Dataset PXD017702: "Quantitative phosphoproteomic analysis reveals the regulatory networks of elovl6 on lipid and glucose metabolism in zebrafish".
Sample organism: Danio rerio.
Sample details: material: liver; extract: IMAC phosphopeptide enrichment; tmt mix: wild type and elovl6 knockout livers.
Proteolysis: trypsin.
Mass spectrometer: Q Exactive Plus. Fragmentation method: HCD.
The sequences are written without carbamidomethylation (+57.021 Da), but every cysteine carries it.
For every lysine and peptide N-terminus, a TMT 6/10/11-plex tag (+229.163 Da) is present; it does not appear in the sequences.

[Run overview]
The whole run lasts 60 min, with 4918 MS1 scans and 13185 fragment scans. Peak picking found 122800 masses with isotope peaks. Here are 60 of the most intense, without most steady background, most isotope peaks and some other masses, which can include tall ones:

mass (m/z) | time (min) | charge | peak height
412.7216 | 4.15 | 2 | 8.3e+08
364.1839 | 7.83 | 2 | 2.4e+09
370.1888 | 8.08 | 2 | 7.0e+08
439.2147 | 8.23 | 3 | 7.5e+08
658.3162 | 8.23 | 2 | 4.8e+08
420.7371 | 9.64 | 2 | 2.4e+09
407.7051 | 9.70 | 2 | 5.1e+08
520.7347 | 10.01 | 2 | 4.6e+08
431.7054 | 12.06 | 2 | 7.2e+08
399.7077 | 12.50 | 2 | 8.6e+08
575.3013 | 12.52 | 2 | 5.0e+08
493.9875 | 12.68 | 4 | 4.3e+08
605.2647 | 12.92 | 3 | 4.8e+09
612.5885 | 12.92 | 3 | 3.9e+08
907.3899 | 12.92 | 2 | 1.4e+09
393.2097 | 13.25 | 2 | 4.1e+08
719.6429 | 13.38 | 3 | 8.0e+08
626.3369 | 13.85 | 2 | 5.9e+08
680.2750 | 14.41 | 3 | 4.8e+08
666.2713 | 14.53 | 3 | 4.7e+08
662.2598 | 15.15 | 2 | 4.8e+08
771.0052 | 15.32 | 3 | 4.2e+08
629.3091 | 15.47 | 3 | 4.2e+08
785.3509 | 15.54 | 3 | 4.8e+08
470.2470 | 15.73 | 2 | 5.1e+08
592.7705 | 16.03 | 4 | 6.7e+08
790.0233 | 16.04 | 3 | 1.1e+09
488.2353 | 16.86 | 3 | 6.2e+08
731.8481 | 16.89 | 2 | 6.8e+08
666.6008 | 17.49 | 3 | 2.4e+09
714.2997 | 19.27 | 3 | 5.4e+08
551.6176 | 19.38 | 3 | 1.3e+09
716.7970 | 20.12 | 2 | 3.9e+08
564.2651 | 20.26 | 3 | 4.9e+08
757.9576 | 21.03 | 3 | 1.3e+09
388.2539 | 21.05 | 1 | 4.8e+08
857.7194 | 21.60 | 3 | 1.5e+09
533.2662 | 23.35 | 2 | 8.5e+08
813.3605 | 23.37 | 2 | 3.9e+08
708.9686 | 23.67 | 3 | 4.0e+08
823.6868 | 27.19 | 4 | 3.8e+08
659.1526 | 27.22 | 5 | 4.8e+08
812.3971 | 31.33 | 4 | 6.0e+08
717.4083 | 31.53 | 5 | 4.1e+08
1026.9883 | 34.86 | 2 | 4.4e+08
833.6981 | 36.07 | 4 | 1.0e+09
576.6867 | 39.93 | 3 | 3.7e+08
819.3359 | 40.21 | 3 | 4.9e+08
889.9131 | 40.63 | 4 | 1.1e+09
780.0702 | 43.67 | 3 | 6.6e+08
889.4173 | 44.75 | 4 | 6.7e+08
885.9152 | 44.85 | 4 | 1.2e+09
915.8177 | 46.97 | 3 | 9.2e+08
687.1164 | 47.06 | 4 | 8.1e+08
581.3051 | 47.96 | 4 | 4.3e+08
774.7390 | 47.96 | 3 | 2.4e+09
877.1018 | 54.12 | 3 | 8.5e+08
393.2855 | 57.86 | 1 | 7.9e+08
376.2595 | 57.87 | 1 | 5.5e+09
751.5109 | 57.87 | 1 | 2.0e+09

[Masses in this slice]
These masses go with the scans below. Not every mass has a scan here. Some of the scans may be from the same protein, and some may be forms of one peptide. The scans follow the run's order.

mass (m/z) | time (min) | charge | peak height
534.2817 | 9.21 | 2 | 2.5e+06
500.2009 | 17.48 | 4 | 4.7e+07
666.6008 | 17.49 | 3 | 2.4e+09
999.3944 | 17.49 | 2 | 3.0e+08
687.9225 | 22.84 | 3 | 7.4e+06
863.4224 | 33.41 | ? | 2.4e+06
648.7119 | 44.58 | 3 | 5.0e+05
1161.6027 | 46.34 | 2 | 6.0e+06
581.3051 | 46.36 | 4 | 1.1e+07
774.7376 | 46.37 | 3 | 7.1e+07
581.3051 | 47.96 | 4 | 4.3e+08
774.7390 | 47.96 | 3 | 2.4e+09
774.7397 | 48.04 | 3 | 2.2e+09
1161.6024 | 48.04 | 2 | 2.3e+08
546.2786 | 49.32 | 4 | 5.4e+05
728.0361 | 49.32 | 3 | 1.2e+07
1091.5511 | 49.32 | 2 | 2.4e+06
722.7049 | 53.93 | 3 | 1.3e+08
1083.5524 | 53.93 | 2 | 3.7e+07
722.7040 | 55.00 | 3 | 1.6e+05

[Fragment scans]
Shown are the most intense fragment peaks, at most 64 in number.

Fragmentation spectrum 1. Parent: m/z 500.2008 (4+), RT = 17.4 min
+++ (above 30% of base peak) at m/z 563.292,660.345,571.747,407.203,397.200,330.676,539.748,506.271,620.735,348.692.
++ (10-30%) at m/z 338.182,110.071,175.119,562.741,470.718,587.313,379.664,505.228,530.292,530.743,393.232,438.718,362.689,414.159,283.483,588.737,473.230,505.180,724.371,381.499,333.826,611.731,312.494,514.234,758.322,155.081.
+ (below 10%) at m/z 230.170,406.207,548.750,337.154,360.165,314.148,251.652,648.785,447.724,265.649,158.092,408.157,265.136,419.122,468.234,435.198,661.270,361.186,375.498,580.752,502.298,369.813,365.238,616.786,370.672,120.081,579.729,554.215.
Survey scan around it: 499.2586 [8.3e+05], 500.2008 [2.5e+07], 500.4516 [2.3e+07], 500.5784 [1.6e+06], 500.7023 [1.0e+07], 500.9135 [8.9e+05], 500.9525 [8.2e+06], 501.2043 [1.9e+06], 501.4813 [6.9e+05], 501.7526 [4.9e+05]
Peptide: YHGHS[Phospho]M[Oxidation]SDPGVS[Phospho]YR [strong]; or YHGHSM[Oxidation]S[Phospho]DPGVS[Phospho]YR [very weak]
Source protein: Pyruvate dehydrogenase E1 subunit alpha 1a isoform X1 (pdha1a, A0AC58JI97)
Peaks accounted for (first sequence): {"175.119": "y1", "338.182": "y2", "505.180": "y3", "661.270": "y5", "758.322": "y6", "379.664": "y6^2", "554.215": "y9^2", "393.232": "b1", "530.292": "b2", "265.649": "b2^2", "587.313": "b3", "724.371": "b4", "362.689": "b4^2", "620.735": "b8^2", "414.159": "b8^3", "158.092": "y1-17", "407.203": "y3-98", "506.271": "y4-98", "563.292": "y5-98", "660.345": "y6-98", "330.676": "y6-98^2", "505.228": "y9-98^2", "397.200": "b5-98^2", "470.718": "b6-98^2", "514.234": "b7-98^2", "571.747": "b8-98^2", "611.731": "b8-18^2", "648.785": "b10-98^2", "365.238": "a1", "502.298": "a2", "155.081": "int PG", "110.071": "imm H", "230.170": "intact tag"}

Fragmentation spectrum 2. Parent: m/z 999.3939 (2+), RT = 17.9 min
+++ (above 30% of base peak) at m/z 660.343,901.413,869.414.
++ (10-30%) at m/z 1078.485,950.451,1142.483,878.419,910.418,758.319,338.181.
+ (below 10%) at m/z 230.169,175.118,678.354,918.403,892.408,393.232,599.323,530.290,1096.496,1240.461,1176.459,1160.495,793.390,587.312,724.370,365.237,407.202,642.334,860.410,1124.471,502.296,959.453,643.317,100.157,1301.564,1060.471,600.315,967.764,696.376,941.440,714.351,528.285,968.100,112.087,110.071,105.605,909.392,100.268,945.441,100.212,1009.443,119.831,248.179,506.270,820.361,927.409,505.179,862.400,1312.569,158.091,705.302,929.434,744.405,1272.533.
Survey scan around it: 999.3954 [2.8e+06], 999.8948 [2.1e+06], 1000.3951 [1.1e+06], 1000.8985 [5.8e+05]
Same neutral mass as scan 1, in a different charge state. Recurring here: that scan's b1, b2, b3, b4, y1, y2, y3 and y6.
Peptide: YHGHS[Phospho]M[Oxidation]SDPGVS[Phospho]YR [very strong]
Source protein: Pyruvate dehydrogenase E1 subunit alpha 1a isoform X1 (pdha1a, A0AC58JI97)
Peaks accounted for: {"175.118": "y1", "338.181": "y2", "505.179": "y3", "758.319": "y6", "393.232": "b1", "530.290": "b2", "587.312": "b3", "724.370": "b4", "1240.461": "b8", "158.091": "y1-17", "407.202": "y3-98", "506.270": "y4-98", "660.343": "y6-98", "862.400": "y8-98", "1009.443": "y9-98", "793.390": "b5-98", "1142.483": "b8-98", "1176.459": "b8-64", "365.237": "a1", "502.296": "a2", "696.376": "a4", "110.071": "imm H", "112.087": "imm R-17", "230.169": "intact tag"}

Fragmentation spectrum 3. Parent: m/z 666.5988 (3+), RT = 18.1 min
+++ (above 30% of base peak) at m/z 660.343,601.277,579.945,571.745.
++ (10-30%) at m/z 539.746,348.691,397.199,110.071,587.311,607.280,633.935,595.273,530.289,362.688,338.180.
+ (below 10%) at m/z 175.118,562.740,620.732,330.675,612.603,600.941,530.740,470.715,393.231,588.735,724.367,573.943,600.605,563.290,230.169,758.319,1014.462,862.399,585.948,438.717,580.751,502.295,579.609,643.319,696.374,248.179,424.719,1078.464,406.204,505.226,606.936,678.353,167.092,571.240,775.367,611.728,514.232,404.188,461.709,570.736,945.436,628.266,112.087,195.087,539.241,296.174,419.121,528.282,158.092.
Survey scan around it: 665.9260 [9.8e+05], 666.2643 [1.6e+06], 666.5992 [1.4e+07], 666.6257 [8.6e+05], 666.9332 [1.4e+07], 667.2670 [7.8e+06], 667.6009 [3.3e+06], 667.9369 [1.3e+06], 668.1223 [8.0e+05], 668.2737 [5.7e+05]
Same neutral mass as scan 1, at another charge. Recurring here: scan 1's b2, b3, b4, b4^2, b8^2, y1, y2 and y6.
Peptide: YHGHS[Phospho]M[Oxidation]SDPGVS[Phospho]YR [very strong]
Source protein: Pyruvate dehydrogenase E1 subunit alpha 1a isoform X1 (pdha1a, A0AC58JI97)
Peaks accounted for: {"175.118": "y1", "338.180": "y2", "758.319": "y6", "393.231": "b1", "530.289": "b2", "587.311": "b3", "724.367": "b4", "362.688": "b4^2", "620.732": "b8^2", "158.092": "y1-17", "563.290": "y5-98", "660.343": "y6-98", "330.675": "y6-98^2", "775.367": "y7-98", "862.399": "y8-98", "505.226": "y9-98^2", "397.199": "b5-98^2", "470.715": "b6-98^2", "514.232": "b7-98^2", "571.745": "b8-98^2", "611.728": "b8-18^2", "502.295": "a2", "696.374": "a4", "633.935": "p-98^3", "167.092": "int HG-28", "195.087": "int HG", "110.071": "imm H", "112.087": "imm R-17", "230.169": "intact tag"}

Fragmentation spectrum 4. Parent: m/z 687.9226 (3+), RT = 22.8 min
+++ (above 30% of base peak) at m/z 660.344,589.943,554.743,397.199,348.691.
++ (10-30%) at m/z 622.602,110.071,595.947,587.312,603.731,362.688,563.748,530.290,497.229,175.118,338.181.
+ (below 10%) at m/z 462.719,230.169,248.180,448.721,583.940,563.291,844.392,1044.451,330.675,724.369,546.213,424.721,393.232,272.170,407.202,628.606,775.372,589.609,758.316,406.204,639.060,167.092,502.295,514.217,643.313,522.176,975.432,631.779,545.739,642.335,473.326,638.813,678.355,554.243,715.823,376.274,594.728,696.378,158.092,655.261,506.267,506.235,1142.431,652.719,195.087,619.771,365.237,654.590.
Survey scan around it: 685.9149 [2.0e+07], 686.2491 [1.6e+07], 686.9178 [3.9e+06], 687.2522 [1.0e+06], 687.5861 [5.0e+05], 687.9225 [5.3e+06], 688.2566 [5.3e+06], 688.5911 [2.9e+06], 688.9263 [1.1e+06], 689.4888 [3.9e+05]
Peptide: unknown

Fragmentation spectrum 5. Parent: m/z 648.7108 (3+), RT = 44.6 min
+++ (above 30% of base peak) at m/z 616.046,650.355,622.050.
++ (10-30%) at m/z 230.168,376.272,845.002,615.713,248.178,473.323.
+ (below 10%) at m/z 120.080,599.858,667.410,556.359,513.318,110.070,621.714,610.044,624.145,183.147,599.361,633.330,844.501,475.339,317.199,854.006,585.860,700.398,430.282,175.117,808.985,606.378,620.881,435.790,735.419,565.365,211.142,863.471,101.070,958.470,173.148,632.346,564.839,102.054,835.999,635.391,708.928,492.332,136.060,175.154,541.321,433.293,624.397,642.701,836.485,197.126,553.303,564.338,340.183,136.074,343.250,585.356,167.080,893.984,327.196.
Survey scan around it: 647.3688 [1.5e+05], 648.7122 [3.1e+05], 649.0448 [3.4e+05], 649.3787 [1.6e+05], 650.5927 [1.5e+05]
Peptide: SIT[Phospho]KLQEMVK [very strong]
Source protein: Pyruvate kinase (pklr, Q7SXK3)
Peaks accounted for: {"376.272": "y1", "475.339": "y2", "606.378": "y3", "735.419": "y4", "863.471": "y5", "667.410": "y7^2", "317.199": "b1", "430.282": "b2", "541.321": "b5^2", "708.928": "y8-98^2", "513.318": "b3-98", "435.790": "b4-98^2", "492.332": "b5-98^2", "556.359": "b6-98^2", "620.881": "b7-98^2", "616.046": "p-98^3", "642.701": "p-18^3", "101.070": "imm Q", "102.054": "imm E", "230.168": "intact tag"}

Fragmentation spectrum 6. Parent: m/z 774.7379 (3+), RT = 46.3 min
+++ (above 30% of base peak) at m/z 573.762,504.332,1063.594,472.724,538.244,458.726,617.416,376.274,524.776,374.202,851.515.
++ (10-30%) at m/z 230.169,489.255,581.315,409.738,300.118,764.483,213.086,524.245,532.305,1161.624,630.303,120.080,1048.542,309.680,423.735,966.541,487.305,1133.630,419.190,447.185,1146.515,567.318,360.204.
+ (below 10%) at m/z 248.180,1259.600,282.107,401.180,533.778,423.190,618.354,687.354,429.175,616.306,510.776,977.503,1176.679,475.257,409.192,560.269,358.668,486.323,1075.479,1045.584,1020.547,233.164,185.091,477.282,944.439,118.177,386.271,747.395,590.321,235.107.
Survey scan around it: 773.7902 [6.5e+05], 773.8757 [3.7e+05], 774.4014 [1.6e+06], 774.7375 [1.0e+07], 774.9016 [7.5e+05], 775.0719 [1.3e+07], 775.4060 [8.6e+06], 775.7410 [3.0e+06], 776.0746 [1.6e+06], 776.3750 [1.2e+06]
Peptide: RYS[Phospho]EVMALPDSFIQK [very strong]
Source protein: Pyruvate kinase (pklr, Q7SXK3)
Peaks accounted for: {"376.274": "y1", "504.332": "y2", "617.416": "y3", "764.483": "y4", "851.515": "y5", "966.541": "y6", "1063.594": "y7", "532.305": "y7^2", "1176.679": "y8", "386.271": "b1", "358.668": "b3^2", "423.190": "b4^2", "944.439": "b5", "472.724": "b5^2", "1075.479": "b6", "538.244": "b6^2", "1146.515": "b7", "573.762": "b7^2", "1259.600": "b8", "630.303": "b8^2", "486.323": "y2-18", "487.305": "y2-17", "475.257": "y6-17^2", "1045.584": "y7-18", "618.354": "b3-98", "309.680": "b3-98^2", "747.395": "b4-98", "374.202": "b4-98^2", "423.735": "b5-98^2", "977.503": "b6-98", "489.255": "b6-98^2", "1048.542": "b7-98", "524.776": "b7-98^2", "1161.624": "b8-98", "581.315": "b8-98^2", "687.354": "b10-98^2", "185.091": "int PD-28", "213.086": "int PD", "235.107": "int SF", "282.107": "int PDS-18", "300.118": "int PDS", "447.185": "int PDSF", "560.269": "int PDSFI", "120.080": "imm F", "230.169": "intact tag"}

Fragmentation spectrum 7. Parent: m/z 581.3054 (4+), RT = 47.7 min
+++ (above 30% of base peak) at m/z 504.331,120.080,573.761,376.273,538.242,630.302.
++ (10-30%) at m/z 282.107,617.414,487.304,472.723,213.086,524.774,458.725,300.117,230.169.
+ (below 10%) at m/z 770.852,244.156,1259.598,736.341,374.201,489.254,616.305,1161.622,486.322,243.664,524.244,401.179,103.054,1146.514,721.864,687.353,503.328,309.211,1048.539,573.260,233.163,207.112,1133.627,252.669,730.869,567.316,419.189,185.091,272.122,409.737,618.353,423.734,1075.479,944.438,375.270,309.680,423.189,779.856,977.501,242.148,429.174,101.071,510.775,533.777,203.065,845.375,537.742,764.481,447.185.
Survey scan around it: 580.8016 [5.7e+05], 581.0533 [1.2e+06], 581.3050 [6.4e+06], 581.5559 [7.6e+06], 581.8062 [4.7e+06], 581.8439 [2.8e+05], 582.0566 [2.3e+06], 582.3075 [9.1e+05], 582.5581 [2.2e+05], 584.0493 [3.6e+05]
Same neutral mass as scan 6, in a different charge state. Shared peaks include that scan's b7, b7^2, b8, b8^2, y1, y2, y3 and y4.
Peptide: RYS[Phospho]EVMALPDSFIQK [very strong]
Source protein: Pyruvate kinase (pklr, Q7SXK3)
Peaks accounted for: {"376.273": "y1", "504.331": "y2", "252.669": "y2^2", "617.414": "y3", "309.211": "y3^2", "764.481": "y4", "845.375": "b4", "423.189": "b4^2", "944.438": "b5", "472.723": "b5^2", "1075.479": "b6", "538.242": "b6^2", "1146.514": "b7", "573.761": "b7^2", "1259.598": "b8", "630.302": "b8^2", "736.341": "b10^2", "779.856": "b11^2", "486.322": "y2-18", "487.304": "y2-17", "244.156": "y2-17^2", "618.353": "b3-98", "309.680": "b3-98^2", "374.201": "b4-98^2", "423.734": "b5-98^2", "977.501": "b6-98", "489.254": "b6-98^2", "1048.539": "b7-98", "524.774": "b7-98^2", "1161.622": "b8-98", "687.353": "b10-98^2", "730.869": "b11-98^2", "770.852": "b11-18^2", "185.091": "int PD-28", "203.065": "int DS", "213.086": "int PD", "242.148": "int IQ", "282.107": "int PDS-18", "300.117": "int PDS", "447.185": "int PDSF", "101.071": "imm Q", "120.080": "imm F", "230.169": "intact tag"}

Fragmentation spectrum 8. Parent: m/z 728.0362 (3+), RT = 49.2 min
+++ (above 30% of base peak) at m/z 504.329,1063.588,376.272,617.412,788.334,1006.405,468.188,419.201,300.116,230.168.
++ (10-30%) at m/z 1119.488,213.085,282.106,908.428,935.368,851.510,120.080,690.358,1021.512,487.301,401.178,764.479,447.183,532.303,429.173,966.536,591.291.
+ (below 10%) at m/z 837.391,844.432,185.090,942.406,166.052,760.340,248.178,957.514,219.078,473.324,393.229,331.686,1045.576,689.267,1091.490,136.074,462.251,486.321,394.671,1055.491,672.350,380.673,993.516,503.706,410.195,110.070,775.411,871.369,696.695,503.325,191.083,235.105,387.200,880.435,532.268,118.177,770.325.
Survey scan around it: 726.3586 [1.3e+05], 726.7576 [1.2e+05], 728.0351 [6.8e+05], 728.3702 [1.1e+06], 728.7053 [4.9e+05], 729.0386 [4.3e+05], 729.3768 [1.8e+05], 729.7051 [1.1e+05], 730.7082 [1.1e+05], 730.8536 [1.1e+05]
Compared with scan 6, the neutral mass is about 140.11 Da lighter. The peaks in common include scan 6's y1, y2, y3, y4, y5, y6, y7 and y7^2. Moved by the same mass: that scan's b6 to 935.368 (b5 here), b7 to 1006.405 (b6 here), b8 to 1119.488 (b7 here).
Peptide: YS[Phospho]EVM[Oxidation]ALPDSFIQK [very strong]
Source protein: Pyruvate kinase (pklr, Q7SXK3)
Peaks accounted for: {"376.272": "y1", "504.329": "y2", "617.412": "y3", "764.479": "y4", "851.510": "y5", "966.536": "y6", "1063.588": "y7", "532.303": "y7^2", "393.229": "b1", "689.267": "b3", "788.334": "b4", "935.368": "b5", "1006.405": "b6", "1119.488": "b7", "486.321": "y2-18", "487.301": "y2-17", "1045.576": "y7-18", "462.251": "b2-98", "591.291": "b3-98", "690.358": "b4-98", "770.325": "b4-18", "837.391": "b5-98", "871.369": "b5-64", "908.428": "b6-98", "942.406": "b6-64", "1021.512": "b7-98", "1055.491": "b7-64", "760.340": "a4", "1091.490": "a7", "185.090": "int PD-28", "191.083": "int M[Oxidation]A-28", "213.085": "int PD", "219.078": "int M[Oxidation]A", "235.105": "int SF", "282.106": "int PDS-18", "300.116": "int PDS", "447.183": "int EVM[Oxidation]A", "120.080": "imm F", "136.074": "imm Y", "230.168": "intact tag"}

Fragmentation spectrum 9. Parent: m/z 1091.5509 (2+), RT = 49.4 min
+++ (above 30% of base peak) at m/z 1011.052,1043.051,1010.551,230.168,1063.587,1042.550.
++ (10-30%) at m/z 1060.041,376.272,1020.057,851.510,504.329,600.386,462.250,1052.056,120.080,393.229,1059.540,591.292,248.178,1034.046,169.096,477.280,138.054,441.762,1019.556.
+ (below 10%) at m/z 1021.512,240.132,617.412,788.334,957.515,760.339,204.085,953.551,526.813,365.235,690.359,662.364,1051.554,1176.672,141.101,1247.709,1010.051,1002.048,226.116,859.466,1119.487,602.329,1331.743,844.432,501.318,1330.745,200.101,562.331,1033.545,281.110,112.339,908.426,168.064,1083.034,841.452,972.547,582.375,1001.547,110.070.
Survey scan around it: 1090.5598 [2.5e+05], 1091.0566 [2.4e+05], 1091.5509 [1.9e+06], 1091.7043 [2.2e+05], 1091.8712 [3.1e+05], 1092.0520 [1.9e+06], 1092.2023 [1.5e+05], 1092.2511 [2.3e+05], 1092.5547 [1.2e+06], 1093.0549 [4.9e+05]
Same neutral mass as scan 8, in a different charge state and at about the same time. Shared peaks include scan 8's b1, b4, b7, y1, y2, y3, y5 and y7.
Peptide: YS[Phospho]EVM[Oxidation]ALPDSFIQK [very strong]
Source protein: Pyruvate kinase (pklr, Q7SXK3)
Peaks accounted for: {"376.272": "y1", "504.329": "y2", "617.412": "y3", "851.510": "y5", "1063.587": "y7", "1176.672": "y8", "1247.709": "y9", "393.229": "b1", "788.334": "b4", "1119.487": "b7", "600.386": "y3-17", "1330.745": "y10-64", "462.250": "b2-98", "591.292": "b3-98", "690.359": "b4-98", "908.426": "b6-98", "1021.512": "b7-98", "365.235": "a1", "760.339": "a4", "1042.550": "p-98^2", "1059.540": "p-64^2", "1083.034": "p-17^2", "120.080": "imm F", "230.168": "intact tag", "1043.051": "p-98^2 isotope", "1060.041": "p-64^2 isotope", "1331.743": "y10-64 isotope"}

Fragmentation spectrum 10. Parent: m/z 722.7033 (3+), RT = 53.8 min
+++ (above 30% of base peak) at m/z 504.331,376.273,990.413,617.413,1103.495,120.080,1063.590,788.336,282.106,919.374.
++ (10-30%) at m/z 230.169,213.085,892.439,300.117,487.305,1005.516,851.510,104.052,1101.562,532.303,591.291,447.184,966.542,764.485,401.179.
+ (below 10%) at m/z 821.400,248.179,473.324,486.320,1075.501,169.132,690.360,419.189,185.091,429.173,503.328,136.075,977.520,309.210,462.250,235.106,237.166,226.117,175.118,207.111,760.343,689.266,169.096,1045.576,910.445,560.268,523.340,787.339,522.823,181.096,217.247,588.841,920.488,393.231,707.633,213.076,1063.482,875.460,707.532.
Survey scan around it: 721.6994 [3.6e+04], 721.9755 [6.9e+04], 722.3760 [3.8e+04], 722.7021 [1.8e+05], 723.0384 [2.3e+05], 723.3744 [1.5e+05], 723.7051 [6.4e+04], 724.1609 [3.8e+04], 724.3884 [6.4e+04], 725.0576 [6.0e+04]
Compared with scan 8, the neutral mass is about 16.00 Da lighter. The peaks in common include that scan's y1, y2, y3, y4, y5, y6, y7 and y7^2. Moved by the same mass: that scan's b5 to 919.374, b6 to 990.413, b7 to 1103.495.
Peptide: YS[Phospho]EVMALPDSFIQK [very strong]
Source protein: Pyruvate kinase (pklr, Q7SXK3)
Peaks accounted for: {"376.273": "y1", "504.331": "y2", "617.413": "y3", "309.210": "y3^2", "764.485": "y4", "851.510": "y5", "966.542": "y6", "1063.590": "y7", "532.303": "y7^2", "588.841": "y8^2", "393.231": "b1", "689.266": "b3", "788.336": "b4", "919.374": "b5", "990.413": "b6", "1103.495": "b7", "486.320": "y2-18", "487.305": "y2-17", "1045.576": "y7-18", "462.250": "b2-98", "591.291": "b3-98", "690.360": "b4-98", "821.400": "b5-98", "892.439": "b6-98", "1005.516": "b7-98", "760.343": "a4", "1075.501": "a7", "185.091": "int PD-28", "207.111": "int SF-28", "213.085": "int PD", "235.106": "int SF", "282.106": "int PDS-18", "300.117": "int PDS", "447.184": "int PDSF", "560.268": "int PDSFI", "104.052": "imm M", "120.080": "imm F", "136.075": "imm Y", "230.169": "intact tag"}

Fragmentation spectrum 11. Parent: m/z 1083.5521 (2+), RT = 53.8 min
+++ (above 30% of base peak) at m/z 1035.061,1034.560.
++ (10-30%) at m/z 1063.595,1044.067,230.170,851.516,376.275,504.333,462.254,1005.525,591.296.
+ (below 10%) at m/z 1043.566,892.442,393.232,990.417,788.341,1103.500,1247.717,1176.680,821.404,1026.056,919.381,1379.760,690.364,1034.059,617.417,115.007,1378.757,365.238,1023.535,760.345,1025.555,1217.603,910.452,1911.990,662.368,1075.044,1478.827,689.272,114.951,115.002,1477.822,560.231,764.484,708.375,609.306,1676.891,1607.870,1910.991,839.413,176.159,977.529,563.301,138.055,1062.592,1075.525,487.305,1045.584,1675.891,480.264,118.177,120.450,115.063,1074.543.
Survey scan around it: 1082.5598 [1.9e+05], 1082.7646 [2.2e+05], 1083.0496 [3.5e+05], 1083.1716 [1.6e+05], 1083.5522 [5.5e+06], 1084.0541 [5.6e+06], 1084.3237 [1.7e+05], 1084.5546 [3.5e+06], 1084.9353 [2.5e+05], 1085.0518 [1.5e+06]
Same neutral mass as scan 10, in a different charge state and at about the same time. Shared peaks include that scan's b6, b7, y1, y2, y3, y4, y5 and y7.
Peptide: YS[Phospho]EVMALPDSFIQK [very strong]
Source protein: Pyruvate kinase (pklr, Q7SXK3)
Peaks accounted for: {"376.275": "y1", "504.333": "y2", "617.417": "y3", "764.484": "y4", "851.516": "y5", "1063.595": "y7", "1176.680": "y8", "1247.717": "y9", "1378.757": "y10", "1477.822": "y11", "393.232": "b1", "560.231": "b2", "689.272": "b3", "788.341": "b4", "919.381": "b5", "990.417": "b6", "1103.500": "b7", "487.305": "y2-17", "1045.584": "y7-18", "1675.891": "y13-98", "462.254": "b2-98", "591.296": "b3-98", "690.364": "b4-98", "821.404": "b5-98", "892.442": "b6-98", "1005.525": "b7-98", "1217.603": "b9-98", "365.238": "a1", "760.345": "a4", "1034.560": "p-98^2", "1074.543": "p-18^2", "1075.044": "p-17^2", "230.170": "intact tag", "1035.061": "p-98^2 isotope", "1379.760": "y10 isotope", "1478.827": "y11 isotope", "1676.891": "y13-98 isotope"}

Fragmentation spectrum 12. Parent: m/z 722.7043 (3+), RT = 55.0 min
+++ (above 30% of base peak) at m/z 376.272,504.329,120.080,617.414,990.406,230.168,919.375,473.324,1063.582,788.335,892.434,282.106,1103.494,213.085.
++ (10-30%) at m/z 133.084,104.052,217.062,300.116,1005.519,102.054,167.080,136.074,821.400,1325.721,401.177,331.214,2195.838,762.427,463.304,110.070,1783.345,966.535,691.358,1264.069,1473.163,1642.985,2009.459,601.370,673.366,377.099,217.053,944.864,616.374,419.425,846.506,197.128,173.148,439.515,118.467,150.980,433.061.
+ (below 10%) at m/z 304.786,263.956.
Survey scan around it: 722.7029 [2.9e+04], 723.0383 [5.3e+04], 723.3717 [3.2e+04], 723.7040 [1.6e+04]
The same neutral mass as scan 11, at another charge. Shared peaks include scan 11's b4, b5, b6, b7, y1, y2, y3 and y7.
Peptide: YS[Phospho]EVMALPDSFIQK [very strong]
Source protein: Pyruvate kinase (pklr, Q7SXK3)
Peaks accounted for: {"376.272": "y1", "504.329": "y2", "617.414": "y3", "966.535": "y6", "1063.582": "y7", "788.335": "b4", "919.375": "b5", "990.406": "b6", "1103.494": "b7", "821.400": "b5-98", "892.434": "b6-98", "1005.519": "b7-98", "213.085": "int PD", "282.106": "int PDS-18", "300.116": "int PDS", "102.054": "imm E", "104.052": "imm M", "120.080": "imm F", "136.074": "imm Y", "230.168": "intact tag"}

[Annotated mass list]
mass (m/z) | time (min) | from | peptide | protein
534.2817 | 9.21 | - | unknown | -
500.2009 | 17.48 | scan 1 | YHGHS[Phospho]M[Oxidation]SDPGVS[Phospho]YR (site uncertain) | pdha1a
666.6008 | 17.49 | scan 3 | YHGHS[Phospho]M[Oxidation]SDPGVS[Phospho]YR | pdha1a
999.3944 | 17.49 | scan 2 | YHGHS[Phospho]M[Oxidation]SDPGVS[Phospho]YR | pdha1a
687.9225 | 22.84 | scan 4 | unknown | -
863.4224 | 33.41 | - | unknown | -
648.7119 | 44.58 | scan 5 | SIT[Phospho]KLQEMVK | pklr
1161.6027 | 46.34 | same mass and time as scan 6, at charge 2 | RYS[Phospho]EVMALPDSFIQK | pklr
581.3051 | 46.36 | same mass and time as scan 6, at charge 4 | RYS[Phospho]EVMALPDSFIQK | pklr
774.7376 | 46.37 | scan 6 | RYS[Phospho]EVMALPDSFIQK | pklr
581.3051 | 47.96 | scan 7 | RYS[Phospho]EVMALPDSFIQK | pklr
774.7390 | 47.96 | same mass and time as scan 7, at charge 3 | RYS[Phospho]EVMALPDSFIQK | pklr
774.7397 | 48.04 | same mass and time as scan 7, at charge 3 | RYS[Phospho]EVMALPDSFIQK | pklr
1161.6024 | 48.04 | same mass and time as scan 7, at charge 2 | RYS[Phospho]EVMALPDSFIQK | pklr
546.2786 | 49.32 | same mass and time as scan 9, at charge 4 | YS[Phospho]EVM[Oxidation]ALPDSFIQK | pklr
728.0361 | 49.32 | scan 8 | YS[Phospho]EVM[Oxidation]ALPDSFIQK | pklr
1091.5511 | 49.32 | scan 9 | YS[Phospho]EVM[Oxidation]ALPDSFIQK | pklr
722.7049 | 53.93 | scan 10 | YS[Phospho]EVMALPDSFIQK | pklr
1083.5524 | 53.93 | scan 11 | YS[Phospho]EVMALPDSFIQK | pklr
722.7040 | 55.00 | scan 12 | YS[Phospho]EVMALPDSFIQK | pklr

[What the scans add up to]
- Scans 5, 6, 7, 8, 9, 10, 11 and 12: 3 peptides of Pyruvate kinase (pklr, Q7SXK3). These scans cover residues 7-21 and 63-72 of its 538 residues.